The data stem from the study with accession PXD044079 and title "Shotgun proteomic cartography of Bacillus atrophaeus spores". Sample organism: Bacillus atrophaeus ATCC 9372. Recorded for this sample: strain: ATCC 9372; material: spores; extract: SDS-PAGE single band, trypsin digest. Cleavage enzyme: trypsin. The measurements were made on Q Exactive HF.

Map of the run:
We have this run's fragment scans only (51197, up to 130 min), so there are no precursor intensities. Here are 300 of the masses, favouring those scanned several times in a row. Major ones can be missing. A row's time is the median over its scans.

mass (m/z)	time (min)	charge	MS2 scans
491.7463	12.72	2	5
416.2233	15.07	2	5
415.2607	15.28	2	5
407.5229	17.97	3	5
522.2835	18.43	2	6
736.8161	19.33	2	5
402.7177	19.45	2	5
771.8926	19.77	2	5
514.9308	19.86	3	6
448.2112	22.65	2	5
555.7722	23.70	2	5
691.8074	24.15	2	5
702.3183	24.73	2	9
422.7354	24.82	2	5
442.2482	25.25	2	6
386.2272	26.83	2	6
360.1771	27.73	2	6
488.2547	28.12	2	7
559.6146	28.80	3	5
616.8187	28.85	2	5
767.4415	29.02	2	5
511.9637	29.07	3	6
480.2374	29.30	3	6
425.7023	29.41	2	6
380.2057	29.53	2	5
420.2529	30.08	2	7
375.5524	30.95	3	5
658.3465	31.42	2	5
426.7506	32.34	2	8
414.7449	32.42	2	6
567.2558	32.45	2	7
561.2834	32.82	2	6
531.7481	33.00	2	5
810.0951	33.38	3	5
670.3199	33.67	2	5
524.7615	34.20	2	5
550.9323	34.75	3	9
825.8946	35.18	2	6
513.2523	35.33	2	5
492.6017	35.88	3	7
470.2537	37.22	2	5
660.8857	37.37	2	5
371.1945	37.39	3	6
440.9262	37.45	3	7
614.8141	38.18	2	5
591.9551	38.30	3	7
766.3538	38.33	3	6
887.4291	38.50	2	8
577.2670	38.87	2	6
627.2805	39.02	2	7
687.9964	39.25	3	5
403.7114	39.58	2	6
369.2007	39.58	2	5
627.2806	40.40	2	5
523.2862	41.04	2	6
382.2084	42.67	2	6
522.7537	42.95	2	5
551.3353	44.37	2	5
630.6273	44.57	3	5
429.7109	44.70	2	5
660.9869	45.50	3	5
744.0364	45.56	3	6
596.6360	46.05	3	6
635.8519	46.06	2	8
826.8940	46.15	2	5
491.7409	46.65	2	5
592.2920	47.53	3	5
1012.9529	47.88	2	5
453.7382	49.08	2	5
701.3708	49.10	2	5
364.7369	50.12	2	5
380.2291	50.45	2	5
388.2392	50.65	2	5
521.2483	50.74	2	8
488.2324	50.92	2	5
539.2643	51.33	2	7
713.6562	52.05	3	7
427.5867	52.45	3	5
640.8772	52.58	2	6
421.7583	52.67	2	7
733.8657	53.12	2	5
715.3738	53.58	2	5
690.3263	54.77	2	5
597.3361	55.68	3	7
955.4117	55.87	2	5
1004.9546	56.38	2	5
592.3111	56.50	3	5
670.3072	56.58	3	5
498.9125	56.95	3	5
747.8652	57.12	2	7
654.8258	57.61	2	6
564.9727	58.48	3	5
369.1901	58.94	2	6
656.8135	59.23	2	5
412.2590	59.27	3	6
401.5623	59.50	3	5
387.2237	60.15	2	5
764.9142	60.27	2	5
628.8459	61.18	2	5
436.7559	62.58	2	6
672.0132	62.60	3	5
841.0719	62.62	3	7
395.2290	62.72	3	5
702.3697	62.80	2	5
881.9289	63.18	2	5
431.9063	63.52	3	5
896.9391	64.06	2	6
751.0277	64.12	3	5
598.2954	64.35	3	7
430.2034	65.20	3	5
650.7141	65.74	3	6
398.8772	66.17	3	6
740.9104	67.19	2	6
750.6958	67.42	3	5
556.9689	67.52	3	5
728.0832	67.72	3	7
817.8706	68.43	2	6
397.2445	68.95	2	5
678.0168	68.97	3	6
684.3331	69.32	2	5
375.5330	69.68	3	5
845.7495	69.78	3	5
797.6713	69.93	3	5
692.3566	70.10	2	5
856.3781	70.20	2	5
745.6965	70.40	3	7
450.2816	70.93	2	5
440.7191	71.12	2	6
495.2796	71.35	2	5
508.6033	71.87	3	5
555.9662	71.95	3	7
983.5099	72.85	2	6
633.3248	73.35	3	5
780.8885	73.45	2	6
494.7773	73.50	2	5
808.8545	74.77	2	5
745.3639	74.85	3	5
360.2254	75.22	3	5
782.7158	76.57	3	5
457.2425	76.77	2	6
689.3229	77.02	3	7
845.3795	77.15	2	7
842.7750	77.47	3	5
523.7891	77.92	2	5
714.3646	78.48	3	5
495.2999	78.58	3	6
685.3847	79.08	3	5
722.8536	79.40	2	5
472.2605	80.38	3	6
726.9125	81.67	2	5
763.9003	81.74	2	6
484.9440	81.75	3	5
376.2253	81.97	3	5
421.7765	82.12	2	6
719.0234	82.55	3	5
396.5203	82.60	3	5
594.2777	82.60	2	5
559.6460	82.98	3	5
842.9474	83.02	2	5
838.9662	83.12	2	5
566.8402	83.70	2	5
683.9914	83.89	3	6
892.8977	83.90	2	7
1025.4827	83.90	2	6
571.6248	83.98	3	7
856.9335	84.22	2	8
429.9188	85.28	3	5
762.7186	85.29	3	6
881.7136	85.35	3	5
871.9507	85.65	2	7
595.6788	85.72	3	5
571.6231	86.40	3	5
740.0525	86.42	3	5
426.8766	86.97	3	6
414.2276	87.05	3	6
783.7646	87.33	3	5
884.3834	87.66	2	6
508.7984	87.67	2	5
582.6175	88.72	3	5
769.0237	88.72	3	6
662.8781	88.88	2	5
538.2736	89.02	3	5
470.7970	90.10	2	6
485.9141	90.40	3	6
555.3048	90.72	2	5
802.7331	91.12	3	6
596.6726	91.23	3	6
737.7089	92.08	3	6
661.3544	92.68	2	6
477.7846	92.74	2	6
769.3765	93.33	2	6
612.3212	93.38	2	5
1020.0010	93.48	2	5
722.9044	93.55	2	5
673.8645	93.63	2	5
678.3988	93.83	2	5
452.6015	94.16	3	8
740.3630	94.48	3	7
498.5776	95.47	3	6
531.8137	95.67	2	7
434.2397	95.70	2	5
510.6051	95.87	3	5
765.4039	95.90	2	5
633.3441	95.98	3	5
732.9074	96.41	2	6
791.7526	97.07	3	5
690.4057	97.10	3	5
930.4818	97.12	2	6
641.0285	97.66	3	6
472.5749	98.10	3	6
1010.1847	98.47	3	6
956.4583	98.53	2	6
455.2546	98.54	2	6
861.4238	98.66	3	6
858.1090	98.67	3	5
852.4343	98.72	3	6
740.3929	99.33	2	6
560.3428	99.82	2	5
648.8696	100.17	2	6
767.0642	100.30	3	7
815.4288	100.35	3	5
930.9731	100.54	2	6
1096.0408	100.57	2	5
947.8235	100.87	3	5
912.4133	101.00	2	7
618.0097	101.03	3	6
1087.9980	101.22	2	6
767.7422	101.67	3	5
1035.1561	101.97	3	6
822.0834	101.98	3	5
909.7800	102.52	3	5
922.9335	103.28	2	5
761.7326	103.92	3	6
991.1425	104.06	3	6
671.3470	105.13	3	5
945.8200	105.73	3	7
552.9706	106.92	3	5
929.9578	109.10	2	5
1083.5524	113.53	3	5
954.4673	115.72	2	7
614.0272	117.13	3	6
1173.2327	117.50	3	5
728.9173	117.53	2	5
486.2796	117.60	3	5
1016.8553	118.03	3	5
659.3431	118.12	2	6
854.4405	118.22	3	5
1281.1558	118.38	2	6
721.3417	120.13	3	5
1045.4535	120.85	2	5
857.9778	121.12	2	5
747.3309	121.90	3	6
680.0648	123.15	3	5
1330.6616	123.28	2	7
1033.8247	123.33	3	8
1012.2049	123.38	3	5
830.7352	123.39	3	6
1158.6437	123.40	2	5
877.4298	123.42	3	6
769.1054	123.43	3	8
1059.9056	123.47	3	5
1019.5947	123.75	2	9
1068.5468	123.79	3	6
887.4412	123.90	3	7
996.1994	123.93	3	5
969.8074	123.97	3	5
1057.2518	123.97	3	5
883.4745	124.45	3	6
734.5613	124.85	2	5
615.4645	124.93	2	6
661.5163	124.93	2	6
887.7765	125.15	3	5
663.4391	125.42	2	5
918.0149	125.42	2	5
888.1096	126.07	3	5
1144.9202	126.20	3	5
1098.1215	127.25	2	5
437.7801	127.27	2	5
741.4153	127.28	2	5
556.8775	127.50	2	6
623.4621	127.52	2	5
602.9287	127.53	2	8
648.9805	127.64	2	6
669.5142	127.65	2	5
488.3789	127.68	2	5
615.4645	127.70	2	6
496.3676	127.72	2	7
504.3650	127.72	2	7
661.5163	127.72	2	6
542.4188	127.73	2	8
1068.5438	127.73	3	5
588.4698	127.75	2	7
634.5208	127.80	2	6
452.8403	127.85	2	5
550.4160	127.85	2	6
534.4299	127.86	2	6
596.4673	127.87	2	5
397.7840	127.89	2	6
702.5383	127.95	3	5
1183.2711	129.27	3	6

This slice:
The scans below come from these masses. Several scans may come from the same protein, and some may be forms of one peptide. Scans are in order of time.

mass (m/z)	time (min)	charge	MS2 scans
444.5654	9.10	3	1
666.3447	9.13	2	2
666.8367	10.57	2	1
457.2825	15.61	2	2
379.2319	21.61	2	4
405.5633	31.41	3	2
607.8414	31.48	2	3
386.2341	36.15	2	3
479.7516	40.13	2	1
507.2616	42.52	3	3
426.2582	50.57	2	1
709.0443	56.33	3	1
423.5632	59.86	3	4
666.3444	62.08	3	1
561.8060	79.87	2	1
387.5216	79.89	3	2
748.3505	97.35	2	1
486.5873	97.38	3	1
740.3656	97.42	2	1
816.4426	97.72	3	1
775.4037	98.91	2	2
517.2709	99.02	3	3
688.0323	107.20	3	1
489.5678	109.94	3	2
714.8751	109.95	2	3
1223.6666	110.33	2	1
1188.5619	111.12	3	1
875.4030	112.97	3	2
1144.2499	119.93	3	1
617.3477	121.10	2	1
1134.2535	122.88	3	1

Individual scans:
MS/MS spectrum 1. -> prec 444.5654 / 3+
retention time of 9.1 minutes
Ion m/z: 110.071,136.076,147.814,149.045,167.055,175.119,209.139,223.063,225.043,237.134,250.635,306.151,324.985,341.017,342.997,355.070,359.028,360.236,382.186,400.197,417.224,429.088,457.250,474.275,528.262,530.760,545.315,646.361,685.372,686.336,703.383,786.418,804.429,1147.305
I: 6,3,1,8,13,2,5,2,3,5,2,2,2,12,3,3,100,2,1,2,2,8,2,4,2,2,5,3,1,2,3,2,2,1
Assignment: HVYQTGTANGKR
Posterior probability: 99%
Peak identities:
mz,ion
175.12,y1
360.24,y3
474.28,y4
545.32,y5
646.36,y6
703.38,y7
804.43,y8
237.13,b2
400.20,b3
528.26,b4
457.25,y4-17
685.37,y7-18
786.42,y8-18
382.19,b3-18
306.15,b5-18(2+)
209.14,a2
110.07,imm(H)
136.08,imm(Y)

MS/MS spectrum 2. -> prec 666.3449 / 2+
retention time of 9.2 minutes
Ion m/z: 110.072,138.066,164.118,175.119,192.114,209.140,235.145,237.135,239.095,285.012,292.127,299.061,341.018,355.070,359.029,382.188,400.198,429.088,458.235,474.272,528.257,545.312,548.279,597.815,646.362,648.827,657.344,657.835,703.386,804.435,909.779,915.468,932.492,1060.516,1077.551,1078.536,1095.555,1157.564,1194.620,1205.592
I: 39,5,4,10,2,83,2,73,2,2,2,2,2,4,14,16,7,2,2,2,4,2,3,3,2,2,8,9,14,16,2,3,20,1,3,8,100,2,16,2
Same neutral mass as scan 1, in a different charge state and at about the same time. The peaks in common include that scan's b2, b3, b4, y1, y5, y6, y7 and y8.
Assignment: HVYQTGTANGKR
Posterior probability: 99%
Peak identities:
mz,ion
175.12,y1
545.31,y5
646.36,y6
703.39,y7
804.44,y8
932.49,y9
1095.56,y10
548.28,y10(2+)
1194.62,y11
597.82,y11(2+)
237.14,b2
400.20,b3
528.26,b4
1157.56,b11
915.47,y9-17
458.24,y9-17(2+)
1077.55,y10-18
1078.54,y10-17
382.19,b3-18
209.14,a2
657.34,prec-18(2+)
657.84,prec-17(2+)
292.13,YQ internal
110.07,imm(H)

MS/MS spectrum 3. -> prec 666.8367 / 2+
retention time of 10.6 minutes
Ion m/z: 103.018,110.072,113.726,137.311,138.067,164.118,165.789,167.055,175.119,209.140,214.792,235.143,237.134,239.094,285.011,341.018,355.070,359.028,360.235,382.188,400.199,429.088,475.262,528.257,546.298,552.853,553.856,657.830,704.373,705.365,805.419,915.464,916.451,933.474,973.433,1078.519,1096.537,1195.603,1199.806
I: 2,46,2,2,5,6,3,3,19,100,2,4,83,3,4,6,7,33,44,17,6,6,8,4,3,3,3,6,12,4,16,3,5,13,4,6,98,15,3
Against scan 2, this peptide measures about 0.98 Da heavier. The peaks in common include scan 2's b2, b3, b4 and y1. Moved by the same mass: scan 2's y5 to 546.30, y7 to 704.37, y8 to 805.42, y9 to 933.47, y10 to 1096.54.
Assignment: HVYQTGTAN(deam)GKR
Posterior probability: 99%
Peak identities:
mz,ion
175.12,y1
360.24,y3
475.26,y4
546.30,y5
704.37,y7
805.42,y8
933.47,y9
1096.54,y10
1195.60,y11
237.13,b2
400.20,b3
528.26,b4
973.43,b9
915.46,y9-18
916.45,y9-17
1078.52,y10-18
382.19,b3-18
209.14,a2
657.83,prec-18(2+)
110.07,imm(H)

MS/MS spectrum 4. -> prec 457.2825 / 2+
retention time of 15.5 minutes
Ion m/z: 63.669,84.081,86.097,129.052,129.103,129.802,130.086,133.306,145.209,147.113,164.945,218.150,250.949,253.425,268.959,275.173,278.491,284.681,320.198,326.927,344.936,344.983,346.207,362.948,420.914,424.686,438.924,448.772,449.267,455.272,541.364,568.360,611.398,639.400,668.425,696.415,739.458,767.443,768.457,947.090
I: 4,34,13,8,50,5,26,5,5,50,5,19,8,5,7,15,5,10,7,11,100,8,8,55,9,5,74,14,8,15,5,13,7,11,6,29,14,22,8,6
Assignment: RVQALAGAK
Posterior probability: 99%
Peak identities:
mz,ion
147.11,y1
218.15,y2
275.17,y3
346.21,y4
455.27,b4
568.36,b5
284.68,b5(2+)
639.40,b6
320.20,b6(2+)
696.42,b7
767.44,b8
129.10,y1-18
130.09,y1-17
611.40,a6
739.46,a8
448.77,prec-17(2+)
84.08,imm(K-17)
86.10,imm(L/I)

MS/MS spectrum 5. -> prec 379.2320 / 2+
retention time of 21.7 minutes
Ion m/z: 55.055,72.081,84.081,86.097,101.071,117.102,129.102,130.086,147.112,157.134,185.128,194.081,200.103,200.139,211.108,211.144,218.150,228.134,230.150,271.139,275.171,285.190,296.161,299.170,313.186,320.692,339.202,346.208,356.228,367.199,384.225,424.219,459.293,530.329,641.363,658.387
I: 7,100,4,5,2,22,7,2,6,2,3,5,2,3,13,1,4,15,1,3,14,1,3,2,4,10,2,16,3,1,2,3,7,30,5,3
Against scan 4, the neutral mass is about 156.10 Da lighter. Shared peaks include scan 4's y1, y2, y3 and y4. Moved by the same mass: that scan's b4 to 299.17 (b3 here).
Assignment: VQALAGAK
Posterior probability: 99%
Peak identities:
mz,ion
147.11,y1
218.15,y2
275.17,y3
346.21,y4
459.29,y5
230.15,y5(2+)
530.33,y6
658.39,y7
228.13,b2
299.17,b3
129.10,y1-18
130.09,y1-17
641.36,y7-17
211.11,b2-17
200.14,a2
157.13,AL-28 internal
185.13,AL internal
200.10,QA internal
313.19,QAL internal
384.23,QALA internal
72.08,imm(V)
84.08,imm(K-17)
86.10,imm(L/I)
101.07,imm(Q)

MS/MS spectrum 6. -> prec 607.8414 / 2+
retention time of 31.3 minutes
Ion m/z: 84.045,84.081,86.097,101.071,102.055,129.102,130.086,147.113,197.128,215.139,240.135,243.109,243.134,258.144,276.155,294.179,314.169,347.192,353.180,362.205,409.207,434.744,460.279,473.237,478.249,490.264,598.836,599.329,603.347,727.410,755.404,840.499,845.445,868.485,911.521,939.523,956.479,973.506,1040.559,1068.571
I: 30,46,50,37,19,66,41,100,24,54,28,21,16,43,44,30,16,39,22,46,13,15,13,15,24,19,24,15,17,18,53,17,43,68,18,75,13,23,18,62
Assignment: ASERTPILAEK
Posterior probability: 90%
Peak identities:
mz,ion
147.11,y1
276.16,y2
347.19,y3
460.28,y4
755.40,b7
868.49,b8
434.74,b8(2+)
939.52,b9
1068.57,b10
129.10,y1-18
130.09,y1-17
258.14,y2-18
727.41,a7
840.50,a8
598.84,prec-18(2+)
599.33,prec-17(2+)
314.17,LAE internal
84.05,imm(E-18)
84.08,imm(K-17)
86.10,imm(L/I)
102.06,imm(E)

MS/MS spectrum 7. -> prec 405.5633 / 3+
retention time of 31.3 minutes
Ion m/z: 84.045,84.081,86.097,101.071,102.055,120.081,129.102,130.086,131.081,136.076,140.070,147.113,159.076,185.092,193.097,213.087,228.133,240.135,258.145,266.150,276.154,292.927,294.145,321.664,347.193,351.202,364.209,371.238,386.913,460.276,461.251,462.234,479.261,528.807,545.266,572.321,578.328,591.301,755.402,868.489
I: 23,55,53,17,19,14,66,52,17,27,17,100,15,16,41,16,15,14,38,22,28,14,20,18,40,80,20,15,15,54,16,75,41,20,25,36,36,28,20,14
The same neutral mass as scan 6, at another charge and at about the same time. Shared peaks include that scan's b7, b8, y1, y2, y3 and y4.
Assignment: ASERTPILAEK
Posterior probability: 99%
Peak identities:
mz,ion
147.11,y1
276.15,y2
347.19,y3
460.28,y4
528.81,y9(2+)
572.32,y10(2+)
159.08,b2
545.27,b5
321.66,b6(2+)
755.40,b7
868.49,b8
129.10,y1-18
130.09,y1-17
258.15,y2-18
131.08,a2
84.05,imm(E-18)
84.08,imm(K-17)
86.10,imm(L/I)
102.06,imm(E)

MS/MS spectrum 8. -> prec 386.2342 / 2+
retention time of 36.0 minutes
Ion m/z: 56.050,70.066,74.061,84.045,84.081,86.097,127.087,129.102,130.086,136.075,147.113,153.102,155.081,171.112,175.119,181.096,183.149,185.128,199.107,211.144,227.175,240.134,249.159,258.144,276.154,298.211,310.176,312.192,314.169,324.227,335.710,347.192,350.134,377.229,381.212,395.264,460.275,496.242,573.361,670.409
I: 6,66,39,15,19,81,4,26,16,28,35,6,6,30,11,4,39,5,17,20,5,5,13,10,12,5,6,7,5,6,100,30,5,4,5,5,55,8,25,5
Compared with scan 7, the neutral mass is about 443.21 Da lighter. Shared peaks include scan 7's y1, y2, y3 and y4. Shifted by that mass: that scan's b7 to 312.19 (b3 here).
Assignment: TPILAEK
Posterior probability: 99%
Peak identities:
mz,ion
147.11,y1
276.15,y2
347.19,y3
460.28,y4
573.36,y5
670.41,y6
335.71,y6(2+)
199.11,b2
312.19,b3
129.10,y1-18
130.09,y1-17
258.14,y2-18
181.10,b2-18
74.06,a1
171.11,a2
377.23,prec-18(2+)
183.15,PI-28 internal
185.13,LA internal
211.14,PI internal
227.18,IL internal
298.21,ILA internal
314.17,LAE internal
324.23,PIL internal
395.26,PILA internal
70.07,imm(P)
84.05,imm(E-18)
84.08,imm(K-17)
86.10,imm(L/I)

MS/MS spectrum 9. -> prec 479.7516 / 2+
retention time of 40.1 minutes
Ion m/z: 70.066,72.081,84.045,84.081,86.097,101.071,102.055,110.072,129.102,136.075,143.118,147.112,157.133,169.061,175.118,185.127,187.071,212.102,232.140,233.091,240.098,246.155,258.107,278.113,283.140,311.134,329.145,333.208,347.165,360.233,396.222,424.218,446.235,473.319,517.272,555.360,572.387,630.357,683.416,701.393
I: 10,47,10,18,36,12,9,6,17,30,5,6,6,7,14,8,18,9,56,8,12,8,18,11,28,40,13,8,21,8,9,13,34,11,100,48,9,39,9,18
Assignment: EGAALAVDGR
Posterior probability: 99%
Peak identities:
mz,ion
175.12,y1
232.14,y2
347.17,y3
446.24,y4
517.27,y5
630.36,y6
701.39,y7
187.07,b2
258.11,b3
329.15,b4
169.06,b2-18
240.10,b3-18
311.13,b4-18
424.22,b5-18
102.06,a1
157.13,AL-28 internal
185.13,AL internal
72.08,imm(V)
84.05,imm(E-18)
86.10,imm(L/I)

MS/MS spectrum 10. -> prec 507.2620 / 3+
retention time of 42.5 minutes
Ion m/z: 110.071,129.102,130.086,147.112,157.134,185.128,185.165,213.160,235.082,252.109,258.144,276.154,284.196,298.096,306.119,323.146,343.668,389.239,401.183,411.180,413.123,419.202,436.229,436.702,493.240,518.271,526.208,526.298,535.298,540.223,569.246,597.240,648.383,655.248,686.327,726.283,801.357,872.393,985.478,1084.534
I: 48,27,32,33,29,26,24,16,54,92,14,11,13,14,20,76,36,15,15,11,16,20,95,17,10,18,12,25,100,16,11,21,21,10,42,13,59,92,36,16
Assignment: NHAIVLADC(cam)HLEK
Posterior probability: 99%
Peak identities:
mz,ion
147.11,y1
276.15,y2
389.24,y3
526.30,y4
686.33,y5
343.67,y5(2+)
801.36,y6
401.18,y6(2+)
872.39,y7
436.70,y7(2+)
985.48,y8
493.24,y8(2+)
1084.53,y9
252.11,b2
323.15,b3
436.23,b4
535.30,b5
648.38,b6
129.10,y1-18
130.09,y1-17
258.14,y2-18
235.08,b2-17
306.12,b3-17
419.20,b4-17
518.27,b5-17
157.13,AI-28 internal
185.13,AI internal
185.17,IV-28 internal
213.16,IV internal
284.20,AIV internal
298.10,C(cam)H internal
411.18,C(cam)HL internal
413.12,DC(cam)H internal
526.21,DC(cam)HL internal
540.22,C(cam)HLE internal
110.07,imm(H)

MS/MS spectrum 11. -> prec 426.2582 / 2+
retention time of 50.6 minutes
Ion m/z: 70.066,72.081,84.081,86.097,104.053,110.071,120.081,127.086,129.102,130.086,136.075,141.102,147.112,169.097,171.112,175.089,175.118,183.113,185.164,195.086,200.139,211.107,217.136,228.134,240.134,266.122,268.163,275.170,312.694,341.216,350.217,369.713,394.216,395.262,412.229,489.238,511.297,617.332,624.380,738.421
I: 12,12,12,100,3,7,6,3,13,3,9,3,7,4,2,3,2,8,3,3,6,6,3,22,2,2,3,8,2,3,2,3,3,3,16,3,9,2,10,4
Assignment: LNLVHGAK
Posterior probability: 99%
Peak identities:
mz,ion
147.11,y1
275.17,y3
412.23,y4
511.30,y5
624.38,y6
312.69,y6(2+)
738.42,y7
369.71,y7(2+)
228.13,b2
341.22,b3
129.10,y1-18
130.09,y1-17
394.22,y4-18
211.11,b2-17
617.33,b6-17
200.14,a2
195.09,HG internal
266.12,HGA internal
350.22,LVH internal
72.08,imm(V)
84.08,imm(K-17)
86.10,imm(L/I)
110.07,imm(H)

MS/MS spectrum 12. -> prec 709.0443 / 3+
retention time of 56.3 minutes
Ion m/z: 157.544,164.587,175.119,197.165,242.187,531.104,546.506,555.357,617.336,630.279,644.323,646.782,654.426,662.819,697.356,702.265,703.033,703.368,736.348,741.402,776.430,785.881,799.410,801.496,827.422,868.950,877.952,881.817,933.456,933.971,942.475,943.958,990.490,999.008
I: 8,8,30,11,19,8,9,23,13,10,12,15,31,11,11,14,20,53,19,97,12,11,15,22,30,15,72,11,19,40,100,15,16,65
Assignment: KLETGDGRSENHFVGPLIR
Posterior probability: 99%
Peak identities:
mz,ion
175.12,y1
555.36,y5
654.43,y6
801.50,y7
741.40,y13(2+)
827.42,y15(2+)
877.95,y16(2+)
942.48,y17(2+)
999.01,y18(2+)
242.19,b2
644.32,b6
662.82,b12(2+)
736.35,b13(2+)
785.88,b14(2+)
868.95,y16-18(2+)
933.46,y17-18(2+)
933.97,y17-17(2+)
990.49,y18-17(2+)
703.03,prec-18(3+)
703.37,prec-17(3+)

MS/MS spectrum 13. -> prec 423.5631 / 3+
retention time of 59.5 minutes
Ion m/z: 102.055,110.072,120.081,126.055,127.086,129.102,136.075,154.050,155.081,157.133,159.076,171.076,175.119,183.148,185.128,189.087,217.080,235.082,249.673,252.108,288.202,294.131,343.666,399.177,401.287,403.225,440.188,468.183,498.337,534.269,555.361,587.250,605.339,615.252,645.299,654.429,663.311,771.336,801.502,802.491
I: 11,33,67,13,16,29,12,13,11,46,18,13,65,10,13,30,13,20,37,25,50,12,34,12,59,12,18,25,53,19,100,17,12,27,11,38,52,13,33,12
Relative to scan 12, this peptide measures about 856.44 Da lighter. Recurring here: that scan's y1, y5, y6 and y7.
Assignment: SENHFVGPLIR
Posterior probability: 99%
Peak identities:
mz,ion
175.12,y1
288.20,y2
401.29,y3
498.34,y4
249.67,y4(2+)
555.36,y5
654.43,y6
801.50,y7
217.08,b2
468.18,b4
615.25,b5
771.34,b7
189.09,a2
440.19,a4
127.09,GP-28 internal
155.08,GP internal
252.11,NH internal
399.18,NHF internal
102.06,imm(E)
110.07,imm(H)
120.08,imm(F)

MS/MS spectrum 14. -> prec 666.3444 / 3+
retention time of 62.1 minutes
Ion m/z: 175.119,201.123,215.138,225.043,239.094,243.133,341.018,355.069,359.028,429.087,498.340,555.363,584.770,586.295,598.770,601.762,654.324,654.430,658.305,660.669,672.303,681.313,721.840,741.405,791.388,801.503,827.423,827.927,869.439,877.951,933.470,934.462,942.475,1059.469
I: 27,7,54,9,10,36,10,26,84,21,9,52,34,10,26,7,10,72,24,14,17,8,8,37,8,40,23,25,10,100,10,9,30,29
Compared with scan 12, this peptide measures about 128.10 Da lighter. Shared peaks include scan 12's y1, y5, y6, y7, y13(2+), y15(2+), y16(2+) and y17(2+). Moved by the same mass, divided by the ion's charge: scan 12's b12(2+) to 598.77 (b11(2+) here), b13(2+) to 672.30 (b12(2+) here), b14(2+) to 721.84 (b13(2+) here).
Assignment: LETGDGRSENHFVGPLIR
Posterior probability: 99%
Peak identities:
mz,ion
175.12,y1
498.34,y4
555.36,y5
654.43,y6
801.50,y7
741.41,y13(2+)
827.42,y15(2+)
877.95,y16(2+)
942.48,y17(2+)
243.13,b2
1059.47,b10
598.77,b11(2+)
672.30,b12(2+)
721.84,b13(2+)
869.44,y16-17(2+)
933.47,y17-18(2+)
215.14,a2
660.67,prec-17(3+)
827.93,y15(2+)+i

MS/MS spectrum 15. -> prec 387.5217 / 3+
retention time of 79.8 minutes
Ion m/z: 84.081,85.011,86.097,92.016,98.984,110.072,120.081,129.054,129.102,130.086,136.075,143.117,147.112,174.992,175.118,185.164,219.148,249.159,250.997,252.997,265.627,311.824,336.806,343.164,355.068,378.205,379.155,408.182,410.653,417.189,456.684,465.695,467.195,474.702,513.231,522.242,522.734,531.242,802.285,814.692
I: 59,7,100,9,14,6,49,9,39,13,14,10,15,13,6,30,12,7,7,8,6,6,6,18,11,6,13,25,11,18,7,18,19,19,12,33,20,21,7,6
Assignment: VLDYIDSGIK and a calcium ion in place of two protons (+37.947 Da), position not fixed by the fragments
Posterior probability: 40%
Peak identities:
mz,ion
147.11,y1
417.19,y7(2+)
474.70,y8(2+)
531.24,y9(2+)
129.10,y1-18
130.09,y1-17
408.18,y7-18(2+)
465.70,y8-18(2+)
522.24,y9-18(2+)
522.73,y9-17(2+)
185.16,a2
84.08,imm(K-17)
86.10,imm(L/I)
136.08,imm(Y)

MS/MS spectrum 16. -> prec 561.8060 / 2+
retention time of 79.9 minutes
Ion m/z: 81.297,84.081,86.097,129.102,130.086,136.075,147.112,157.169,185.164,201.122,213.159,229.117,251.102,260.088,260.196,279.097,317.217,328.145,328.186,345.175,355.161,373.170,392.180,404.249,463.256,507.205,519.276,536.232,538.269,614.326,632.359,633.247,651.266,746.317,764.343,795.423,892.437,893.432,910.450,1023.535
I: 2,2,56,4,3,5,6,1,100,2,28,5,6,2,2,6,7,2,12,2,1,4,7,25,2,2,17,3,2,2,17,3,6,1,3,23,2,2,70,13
Assignment: VLDYIDSGIK
Posterior probability: 99%
Peak identities:
mz,ion
147.11,y1
260.20,y2
317.22,y3
404.25,y4
519.28,y5
632.36,y6
795.42,y7
910.45,y8
1023.54,y9
213.16,b2
328.19,b3
129.10,y1-18
130.09,y1-17
892.44,y8-18
185.16,a2
201.12,LD-28 internal
229.12,LD internal
251.10,DY-28 internal
260.09,DSG internal
279.10,DY internal
373.17,IDSG internal
392.18,LDY internal
507.21,DYID internal
84.08,imm(K-17)
86.10,imm(L/I)
136.08,imm(Y)
893.43,y8-18+i

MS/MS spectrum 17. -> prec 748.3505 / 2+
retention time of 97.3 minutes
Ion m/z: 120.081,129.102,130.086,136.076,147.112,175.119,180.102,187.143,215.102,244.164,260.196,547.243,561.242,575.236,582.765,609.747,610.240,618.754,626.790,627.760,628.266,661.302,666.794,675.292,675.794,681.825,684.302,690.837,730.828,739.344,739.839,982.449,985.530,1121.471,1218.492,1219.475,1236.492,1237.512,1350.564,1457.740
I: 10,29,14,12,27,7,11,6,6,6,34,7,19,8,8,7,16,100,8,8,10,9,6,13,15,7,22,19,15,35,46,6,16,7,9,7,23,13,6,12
Assignment: DVVNGILENEDIK and a calcium ion in place of two protons (+37.947 Da), position not fixed by the fragments
Posterior probability: 40%
Peak identities:
mz,ion
147.11,y1
260.20,y2
690.84,y12(2+)
215.10,b2
1121.47,b10
1236.49,b11
129.10,y1-18
130.09,y1-17
582.77,y10-18(2+)
681.83,y12-18(2+)
1218.49,b11-18
1219.48,b11-17
739.34,prec-18(2+)
739.84,prec-17(2+)

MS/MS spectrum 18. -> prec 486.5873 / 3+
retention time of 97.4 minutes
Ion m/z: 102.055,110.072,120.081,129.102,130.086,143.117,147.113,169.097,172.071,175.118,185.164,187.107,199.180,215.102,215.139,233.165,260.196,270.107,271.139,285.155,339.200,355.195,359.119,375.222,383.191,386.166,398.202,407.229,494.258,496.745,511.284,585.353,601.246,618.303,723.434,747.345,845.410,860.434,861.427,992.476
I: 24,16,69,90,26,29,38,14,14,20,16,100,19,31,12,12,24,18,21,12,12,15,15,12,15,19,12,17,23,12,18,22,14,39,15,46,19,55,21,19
Assignment: DVVNGILENEDIK
Posterior probability: 99%
Peak identities:
mz,ion
147.11,y1
260.20,y2
375.22,y3
618.30,y5
747.35,y6
860.43,y7
215.10,b2
129.10,y1-18
130.09,y1-17
187.11,a2
271.14,VNG internal
285.16,NGI internal
359.12,NED internal
102.06,imm(E)

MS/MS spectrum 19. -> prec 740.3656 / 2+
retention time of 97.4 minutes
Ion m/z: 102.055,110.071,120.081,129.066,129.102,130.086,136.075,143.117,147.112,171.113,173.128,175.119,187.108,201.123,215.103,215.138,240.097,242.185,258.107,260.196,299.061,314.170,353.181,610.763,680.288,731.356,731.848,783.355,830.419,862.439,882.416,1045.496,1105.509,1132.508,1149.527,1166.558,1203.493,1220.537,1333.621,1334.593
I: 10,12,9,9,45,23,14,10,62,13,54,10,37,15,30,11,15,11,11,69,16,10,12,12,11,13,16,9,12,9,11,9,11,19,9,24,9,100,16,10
Relative to scan 18, the neutral mass is about 21.98 Da heavier. The peaks in common include scan 18's b2, y1 and y2. Moved by the same mass: scan 18's y7 to 882.42.
Assignment: DVVNGILENEDIK, carrying a sodium ion in place of a proton (+21.982 Da) at an undetermined site
Posterior probability: 90%
Peak identities:
mz,ion
147.11,y1
260.20,y2
882.42,y7
1166.56,y10
215.10,b2
314.17,b3
1105.51,b10
1220.54,b11
1333.62,b12
129.10,y1-18
130.09,y1-17
242.19,y2-18
1149.53,y10-17
187.11,a2
731.36,prec-18(2+)
731.85,prec-17(2+)
143.12,GI-28 internal
171.11,GI internal
102.06,imm(E)

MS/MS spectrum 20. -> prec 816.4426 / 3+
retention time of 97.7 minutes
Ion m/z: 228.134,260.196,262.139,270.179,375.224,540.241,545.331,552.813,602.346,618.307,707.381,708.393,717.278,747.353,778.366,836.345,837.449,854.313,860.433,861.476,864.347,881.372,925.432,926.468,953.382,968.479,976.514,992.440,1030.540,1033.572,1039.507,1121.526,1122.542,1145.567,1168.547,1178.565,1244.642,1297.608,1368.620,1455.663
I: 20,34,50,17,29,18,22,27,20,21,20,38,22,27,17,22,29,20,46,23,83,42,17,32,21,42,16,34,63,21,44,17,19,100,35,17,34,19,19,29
Relative to scan 18, this peptide measures about 989.57 Da heavier. Shared peaks include scan 18's y2, y3, y5, y6 and y7.
Assignment: GVLNLVHGAKDVVN(deam)GILENEDIK
Posterior probability: 99%
Peak identities:
mz,ion
260.20,y2
375.22,y3
618.31,y5
747.35,y6
860.43,y7
1030.54,y9
1145.57,y10
1244.64,y11
926.47,y17(2+)
270.18,b3
552.81,b11(2+)
602.35,b12(2+)

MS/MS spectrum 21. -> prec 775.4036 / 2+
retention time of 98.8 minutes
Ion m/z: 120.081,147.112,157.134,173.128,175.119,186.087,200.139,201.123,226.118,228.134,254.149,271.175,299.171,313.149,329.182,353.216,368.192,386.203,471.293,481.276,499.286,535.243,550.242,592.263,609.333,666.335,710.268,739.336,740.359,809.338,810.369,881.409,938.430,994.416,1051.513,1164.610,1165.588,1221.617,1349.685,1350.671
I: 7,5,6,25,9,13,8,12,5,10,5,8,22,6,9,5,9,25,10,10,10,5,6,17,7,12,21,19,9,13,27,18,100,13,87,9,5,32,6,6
Assignment: TVQGIIGAAFGSSGER
Posterior probability: 99%
Peak identities:
mz,ion
175.12,y1
535.24,y5
592.26,y6
739.34,y7
810.37,y8
881.41,y9
938.43,y10
1051.51,y11
1221.62,y13
1349.69,y14
201.12,b2
329.18,b3
386.20,b4
499.29,b5
666.34,y14-18(2+)
368.19,b4-18
481.28,b5-18
173.13,a2
471.29,a5
186.09,QG internal
200.14,VQ-28 internal
228.13,VQ internal
299.17,QGI internal
120.08,imm(F)

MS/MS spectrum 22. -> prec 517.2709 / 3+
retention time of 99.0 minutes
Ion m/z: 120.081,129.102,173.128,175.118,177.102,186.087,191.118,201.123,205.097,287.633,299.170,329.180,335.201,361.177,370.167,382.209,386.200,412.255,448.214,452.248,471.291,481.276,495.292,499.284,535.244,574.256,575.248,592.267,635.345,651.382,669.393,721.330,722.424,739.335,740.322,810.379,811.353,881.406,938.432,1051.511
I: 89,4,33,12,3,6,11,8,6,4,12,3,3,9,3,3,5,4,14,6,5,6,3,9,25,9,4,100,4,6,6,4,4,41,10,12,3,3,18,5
The same neutral mass as scan 21, in a different charge state and at about the same time. Shared peaks include that scan's y1, y5, y6, y7, y8, y9, y10 and y11.
Assignment: TVQGIIGAAFGSSGER
Posterior probability: 99%
Peak identities:
mz,ion
175.12,y1
361.18,y3
448.21,y4
535.24,y5
592.27,y6
739.34,y7
370.17,y7(2+)
810.38,y8
881.41,y9
938.43,y10
1051.51,y11
201.12,b2
329.18,b3
386.20,b4
499.28,b5
669.39,b7
574.26,y6-18
575.25,y6-17
287.63,y6-18(2+)
721.33,y7-18
481.28,b5-18
651.38,b7-18
722.42,b8-18
173.13,a2
471.29,a5
177.10,FG-28 internal
186.09,QG internal
205.10,FG internal
299.17,QGI internal
412.26,QGII internal
120.08,imm(F)

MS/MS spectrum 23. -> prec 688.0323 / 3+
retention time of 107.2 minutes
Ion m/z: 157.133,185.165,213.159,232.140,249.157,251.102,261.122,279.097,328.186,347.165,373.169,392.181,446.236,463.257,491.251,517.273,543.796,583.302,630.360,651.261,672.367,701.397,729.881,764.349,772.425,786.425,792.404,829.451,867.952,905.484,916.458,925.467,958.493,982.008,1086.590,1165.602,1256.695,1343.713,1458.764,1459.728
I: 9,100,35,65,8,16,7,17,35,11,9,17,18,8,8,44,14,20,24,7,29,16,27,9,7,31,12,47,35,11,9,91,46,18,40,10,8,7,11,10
Compared with scan 16, this peptide measures about 939.48 Da heavier. Recurring here: scan 16's b2 and b3. Moved by the same mass: scan 16's y1 to 1086.59 (y11 here), y3 to 1256.70 (y13 here), y5 to 1458.76 (y15 here).
Assignment: VLDYIDSGIKEGAALAVDGR
Posterior probability: 99%
Peak identities:
mz,ion
232.14,y2
347.17,y3
446.24,y4
517.27,y5
630.36,y6
701.40,y7
772.43,y8
829.45,y9
958.49,y10
1086.59,y11
543.80,y11(2+)
1256.70,y13
672.37,y14(2+)
1458.76,y15
729.88,y15(2+)
786.43,y16(2+)
867.95,y17(2+)
925.47,y18(2+)
982.01,y19(2+)
213.16,b2
328.19,b3
491.25,b4
916.46,y18-18(2+)
185.17,a2
463.26,a4
251.10,DY-28 internal
279.10,DY internal
373.17,IDSG internal
392.18,LDY internal

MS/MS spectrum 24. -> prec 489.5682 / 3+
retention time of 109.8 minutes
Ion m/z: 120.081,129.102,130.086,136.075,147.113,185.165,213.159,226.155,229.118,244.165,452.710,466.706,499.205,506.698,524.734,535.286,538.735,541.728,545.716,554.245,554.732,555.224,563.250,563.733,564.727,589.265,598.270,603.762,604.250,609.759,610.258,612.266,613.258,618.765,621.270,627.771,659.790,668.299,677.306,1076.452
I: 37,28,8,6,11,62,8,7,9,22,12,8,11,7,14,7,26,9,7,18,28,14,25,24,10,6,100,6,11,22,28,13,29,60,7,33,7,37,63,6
Assignment: LVELFYESGFPK with a calcium ion in place of two protons (+37.947 Da) (unlocalised)
Posterior probability: 90%
Peak identities:
mz,ion
147.11,y1
244.17,y2
535.29,y5
563.25,y9(2+)
627.77,y10(2+)
677.31,y11(2+)
213.16,b2
1076.45,b9
129.10,y1-18
130.09,y1-17
226.16,y2-18
554.25,y9-18(2+)
554.73,y9-17(2+)
618.77,y10-18(2+)
668.30,y11-18(2+)
185.17,a2
229.12,VE internal
120.08,imm(F)
136.08,imm(Y)

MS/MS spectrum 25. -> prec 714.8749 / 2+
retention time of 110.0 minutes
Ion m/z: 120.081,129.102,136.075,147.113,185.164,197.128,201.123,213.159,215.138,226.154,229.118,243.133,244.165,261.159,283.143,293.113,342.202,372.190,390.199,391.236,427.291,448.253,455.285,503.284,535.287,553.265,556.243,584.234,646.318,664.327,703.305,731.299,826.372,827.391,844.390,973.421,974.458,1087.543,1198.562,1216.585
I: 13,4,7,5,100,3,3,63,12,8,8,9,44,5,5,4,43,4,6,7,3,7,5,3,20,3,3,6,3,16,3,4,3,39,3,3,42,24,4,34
Compared with scan 24, the neutral mass is about 37.95 Da lighter. Shared peaks include that scan's b2, y1, y2 and y5.
Assignment: LVELFYESGFPK
Posterior probability: 99%
Peak identities:
mz,ion
147.11,y1
244.17,y2
391.24,y3
448.25,y4
535.29,y5
664.33,y6
827.39,y7
974.46,y8
1087.54,y9
1216.59,y10
213.16,b2
342.20,b3
455.29,b4
129.10,y1-18
226.15,y2-18
646.32,y6-18
185.16,a2
427.29,a4
201.12,VE-28 internal
215.14,EL-28 internal
229.12,VE internal
243.13,EL internal
261.16,LF internal
293.11,YE internal
372.19,ELF-18 internal
390.20,ELF internal
553.27,ELFY internal
120.08,imm(F)
136.08,imm(Y)

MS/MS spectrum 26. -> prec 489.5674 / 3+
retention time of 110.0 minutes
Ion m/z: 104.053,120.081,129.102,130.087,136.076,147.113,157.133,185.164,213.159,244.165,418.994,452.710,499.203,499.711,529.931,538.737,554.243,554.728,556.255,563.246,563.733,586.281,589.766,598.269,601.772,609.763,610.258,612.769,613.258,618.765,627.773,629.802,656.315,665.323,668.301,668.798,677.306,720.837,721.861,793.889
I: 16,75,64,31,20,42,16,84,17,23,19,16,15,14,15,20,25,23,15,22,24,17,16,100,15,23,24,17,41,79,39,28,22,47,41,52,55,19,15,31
Assignment: LVELFYESGFPK, carrying a calcium ion in place of two protons (+37.947 Da) at an undetermined site
Posterior probability: 35%
Peak identities:
mz,ion
147.11,y1
244.17,y2
563.25,y9(2+)
627.77,y10(2+)
677.31,y11(2+)
213.16,b2
129.10,y1-18
130.09,y1-17
554.24,y9-18(2+)
618.77,y10-18(2+)
668.30,y11-18(2+)
668.80,y11-17(2+)
185.16,a2
120.08,imm(F)
136.08,imm(Y)

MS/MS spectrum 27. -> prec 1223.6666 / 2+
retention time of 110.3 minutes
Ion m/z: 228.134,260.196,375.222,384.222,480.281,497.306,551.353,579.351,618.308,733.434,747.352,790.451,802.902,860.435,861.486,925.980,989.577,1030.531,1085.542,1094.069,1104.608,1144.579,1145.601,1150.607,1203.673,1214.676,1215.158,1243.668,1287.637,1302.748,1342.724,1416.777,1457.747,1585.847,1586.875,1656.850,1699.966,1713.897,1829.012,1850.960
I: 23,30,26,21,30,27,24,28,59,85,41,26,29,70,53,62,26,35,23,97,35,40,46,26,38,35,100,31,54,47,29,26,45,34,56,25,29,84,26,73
Relative to scan 20, the neutral mass is about 0.99 Da lighter. The peaks in common include that scan's y2, y3, y5, y6, y7 and y9. Shifted by that mass, divided by the ion's charge: that scan's y10 to 1144.58, y11 to 1243.67, y17(2+) to 925.98.
Assignment: GVLNLVHGAKDVVNGILENEDIK
Posterior probability: 99%
Peak identities:
mz,ion
260.20,y2
375.22,y3
618.31,y5
747.35,y6
860.44,y7
1030.53,y9
1144.58,y10
1243.67,y11
1342.72,y12
1457.75,y13
1585.85,y14
1656.85,y15
1713.90,y16
1850.96,y17
925.98,y17(2+)
1145.60,y21(2+)
384.22,b4
497.31,b5
733.43,b7
790.45,b8
861.49,b9
989.58,b10
1104.61,b11
1203.67,b12
1302.75,b13
1416.78,b14
1586.88,b16
1699.97,b17
1829.01,b18
1094.07,b21(2+)
1150.61,b22(2+)
480.28,b5-17
579.35,b6-17
1085.54,b21-17(2+)
1214.68,prec-18(2+)
1215.16,prec-17(2+)
228.13,LN internal

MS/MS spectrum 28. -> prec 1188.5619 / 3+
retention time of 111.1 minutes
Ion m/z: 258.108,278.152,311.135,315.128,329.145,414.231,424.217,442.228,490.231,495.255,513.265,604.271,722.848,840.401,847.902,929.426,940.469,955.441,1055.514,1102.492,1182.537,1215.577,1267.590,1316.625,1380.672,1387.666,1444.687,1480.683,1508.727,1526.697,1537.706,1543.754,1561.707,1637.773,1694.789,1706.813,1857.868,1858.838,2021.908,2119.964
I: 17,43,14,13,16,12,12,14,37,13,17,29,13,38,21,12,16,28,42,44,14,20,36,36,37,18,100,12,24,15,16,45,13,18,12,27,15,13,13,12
Assignment: EGAALAVDGRDPDIQEGYYVGATIFDHVNPDMK
Posterior probability: 99%
Peak identities:
mz,ion
278.15,y2
490.23,y4
604.27,y5
840.40,y7
1102.49,y9
1215.58,y10
1316.63,y11
1387.67,y12
1444.69,y13
722.85,y13(2+)
1543.75,y14
1706.81,y15
1561.71,y28(2+)
258.11,b3
329.15,b4
442.23,b5
513.27,b6
940.47,b10
1055.51,b11
1267.59,b13
1380.67,b14
1508.73,b15
1637.77,b16
1694.79,b17
847.90,b17(2+)
1857.87,b18
929.43,b18(2+)
2119.96,b20
1480.68,b28(2+)
1537.71,b29(2+)
311.14,b4-18
424.22,b5-18
495.26,b6-18
414.23,a5
315.13,QEG internal

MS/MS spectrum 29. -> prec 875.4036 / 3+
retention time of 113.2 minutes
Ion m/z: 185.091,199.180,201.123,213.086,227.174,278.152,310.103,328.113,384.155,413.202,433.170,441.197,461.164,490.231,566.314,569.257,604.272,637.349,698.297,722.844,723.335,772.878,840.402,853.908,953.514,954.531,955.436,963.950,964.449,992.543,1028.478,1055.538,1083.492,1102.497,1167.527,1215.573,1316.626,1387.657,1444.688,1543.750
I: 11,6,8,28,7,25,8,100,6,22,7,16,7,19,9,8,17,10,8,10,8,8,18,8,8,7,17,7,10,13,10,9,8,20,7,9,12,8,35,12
Compared with scan 28, the neutral mass is about 939.47 Da lighter. Shared peaks include scan 28's y7, y9, y10, y11, y12, y13, y13(2+) and y14. Shifted by that mass: that scan's b13 to 328.11 (b3 here), b14 to 441.20 (b4 here), b15 to 569.26 (b5 here), b16 to 698.30 (b6 here).
Assignment: DPDIQEGYYVGATIFDHVNPDMK
Posterior probability: 99%
Peak identities:
mz,ion
278.15,y2
490.23,y4
604.27,y5
840.40,y7
955.44,y8
1102.50,y9
1215.57,y10
1316.63,y11
1387.66,y12
1444.69,y13
722.84,y13(2+)
1543.75,y14
853.91,y15(2+)
963.95,y17(2+)
1028.48,y18(2+)
213.09,b2
328.11,b3
441.20,b4
569.26,b5
698.30,b6
1083.49,y19-18(2+)
310.10,b3-18
185.09,a2
413.20,a4
384.16,GYY internal
964.45,y17(2+)+i

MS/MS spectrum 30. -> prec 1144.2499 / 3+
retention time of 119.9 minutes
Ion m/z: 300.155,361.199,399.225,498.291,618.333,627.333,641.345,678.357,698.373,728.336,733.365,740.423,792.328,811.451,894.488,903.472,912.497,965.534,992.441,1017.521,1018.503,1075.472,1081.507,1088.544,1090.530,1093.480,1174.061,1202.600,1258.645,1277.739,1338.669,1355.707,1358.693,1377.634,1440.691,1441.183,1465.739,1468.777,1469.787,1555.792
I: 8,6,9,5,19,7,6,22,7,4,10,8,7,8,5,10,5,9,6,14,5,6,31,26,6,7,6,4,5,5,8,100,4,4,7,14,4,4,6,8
Assignment: GIEVVELATATPTLM(ox)M(ox)GESLPGIANGIDGSIWR
Posterior probability: 99%
Peak identities:
mz,ion
361.20,y2
618.33,y5
733.37,y6
903.47,y8
1017.52,y9
1088.54,y10
1258.65,y12
1355.71,y13
678.36,y13(2+)
1468.78,y14
1555.79,y15
1018.50,y19(2+)
1174.06,y22(2+)
300.16,b3
399.23,b4
498.29,b5
627.33,b6
740.42,b7
811.45,b8
912.50,b9
1338.67,y13-17
894.49,b9-18
965.53,b10-18
1469.79,y14+i

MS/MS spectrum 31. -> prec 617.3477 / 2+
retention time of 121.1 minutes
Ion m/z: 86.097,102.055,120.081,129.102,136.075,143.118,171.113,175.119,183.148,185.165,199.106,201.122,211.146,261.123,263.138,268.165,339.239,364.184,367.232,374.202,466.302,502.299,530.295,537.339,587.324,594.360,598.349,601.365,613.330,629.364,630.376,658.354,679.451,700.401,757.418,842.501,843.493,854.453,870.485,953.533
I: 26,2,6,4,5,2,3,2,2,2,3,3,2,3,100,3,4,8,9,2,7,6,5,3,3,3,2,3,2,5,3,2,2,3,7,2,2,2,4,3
Assignment: YPLGVVAGITPF
Posterior probability: 99%
Peak identities:
mz,ion
263.14,y2
364.18,y3
261.12,b2
374.20,b3
530.30,b5
629.36,b6
700.40,b7
757.42,b8
587.32,y6-18
953.53,b10-18
502.30,a5
601.37,a6
143.12,LG-28 internal
171.11,LG internal
199.11,TP internal
268.17,PLG internal
367.23,PLGV internal
466.30,PLGVV internal
537.34,PLGVVA internal
86.10,imm(L/I)
120.08,imm(F)
136.08,imm(Y)

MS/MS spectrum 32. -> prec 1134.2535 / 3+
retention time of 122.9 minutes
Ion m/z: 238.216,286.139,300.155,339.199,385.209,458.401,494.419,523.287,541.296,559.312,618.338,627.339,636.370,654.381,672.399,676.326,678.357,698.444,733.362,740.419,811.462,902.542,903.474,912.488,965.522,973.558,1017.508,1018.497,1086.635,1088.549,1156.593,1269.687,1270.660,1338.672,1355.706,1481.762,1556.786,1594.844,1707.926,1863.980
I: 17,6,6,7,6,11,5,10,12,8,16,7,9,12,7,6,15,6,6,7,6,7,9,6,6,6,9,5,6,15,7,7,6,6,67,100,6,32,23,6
Assignment: GIEVVELATATPTLMMGESLPGIANGIDGSIWR isolated at M+2
Posterior probability: 90%
Peak identities:
mz,ion
618.34,y5
733.36,y6
903.47,y8
1017.51,y9
1088.55,y10
1355.71,y13
678.36,y13(2+)
300.16,b3
627.34,b6
740.42,b7
811.46,b8
1338.67,y13-17
965.52,b10-18
286.14,GID internal

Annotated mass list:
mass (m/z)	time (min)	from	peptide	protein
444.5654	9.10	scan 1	HVYQTGTANGKR	iolA
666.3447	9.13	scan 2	HVYQTGTANGKR	iolA
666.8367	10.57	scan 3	HVYQTGTAN(deam)GKR	iolA
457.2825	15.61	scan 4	RVQALAGAK	iolA
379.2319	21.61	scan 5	VQALAGAK	iolA
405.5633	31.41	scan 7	ASERTPILAEK	iolA
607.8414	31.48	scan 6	ASERTPILAEK	iolA
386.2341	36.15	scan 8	TPILAEK	iolA
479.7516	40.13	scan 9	EGAALAVDGR	iolA
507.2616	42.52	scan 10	NHAIVLADC(cam)HLEK	iolA
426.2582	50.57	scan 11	LNLVHGAK	iolA
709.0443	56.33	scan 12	KLETGDGRSENHFVGPLIR	iolA
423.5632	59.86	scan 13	SENHFVGPLIR	iolA
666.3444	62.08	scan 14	LETGDGRSENHFVGPLIR	iolA
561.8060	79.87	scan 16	VLDYIDSGIK	iolA
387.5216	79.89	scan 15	VLDYIDSGIK with a calcium ion in place of two protons (+37.947 Da); the site is not settled (only a guess)	iolA, if the peptide is right
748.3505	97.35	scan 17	DVVNGILENEDIK + a calcium ion in place of two protons (+37.947 Da) (site open) (only a guess)	iolA, if the peptide is right
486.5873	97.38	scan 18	DVVNGILENEDIK	iolA
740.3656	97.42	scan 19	DVVNGILENEDIK, carrying a sodium ion in place of a proton (+21.982 Da) at an undetermined site	iolA
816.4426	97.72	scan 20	GVLNLVHGAKDVVN(deam)GILENEDIK	iolA
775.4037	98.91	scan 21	TVQGIIGAAFGSSGER	iolA
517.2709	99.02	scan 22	TVQGIIGAAFGSSGER	iolA
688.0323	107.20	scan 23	VLDYIDSGIKEGAALAVDGR	iolA
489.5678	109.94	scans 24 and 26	LVELFYESGFPK, carrying a calcium ion in place of two protons (+37.947 Da) at an undetermined site	iolA
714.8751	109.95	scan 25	LVELFYESGFPK	iolA
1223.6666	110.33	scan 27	GVLNLVHGAKDVVNGILENEDIK	iolA
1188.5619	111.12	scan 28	EGAALAVDGRDPDIQEGYYVGATIFDHVNPDMK	iolA
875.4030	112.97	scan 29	DPDIQEGYYVGATIFDHVNPDMK	iolA
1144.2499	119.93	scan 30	GIEVVELATATPTLM(ox)M(ox)GESLPGIANGIDGSIWR	iolA
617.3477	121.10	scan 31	YPLGVVAGITPF	iolA
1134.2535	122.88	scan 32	GIEVVELATATPTLMMGESLPGIANGIDGSIWR isolated at M+2	iolA

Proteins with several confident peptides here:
- Scans 1, 2, 3, 4, 5, 6, 7, 8, 9, 10, 11, 12, 13, 14, 16, 18, 19, 20, 21, 22, 23, 24, 25, 27, 28, 29, 30, 31 and 32: 21 peptides of Malonate-semialdehyde dehydrogenase (iolA, A0ABN3Z6U2). These scans cover residues 110-154, 179-224, 237-285, 312-330 and 337-379 of its 484 residues. Scans 15, 17 and 26 may belong here too.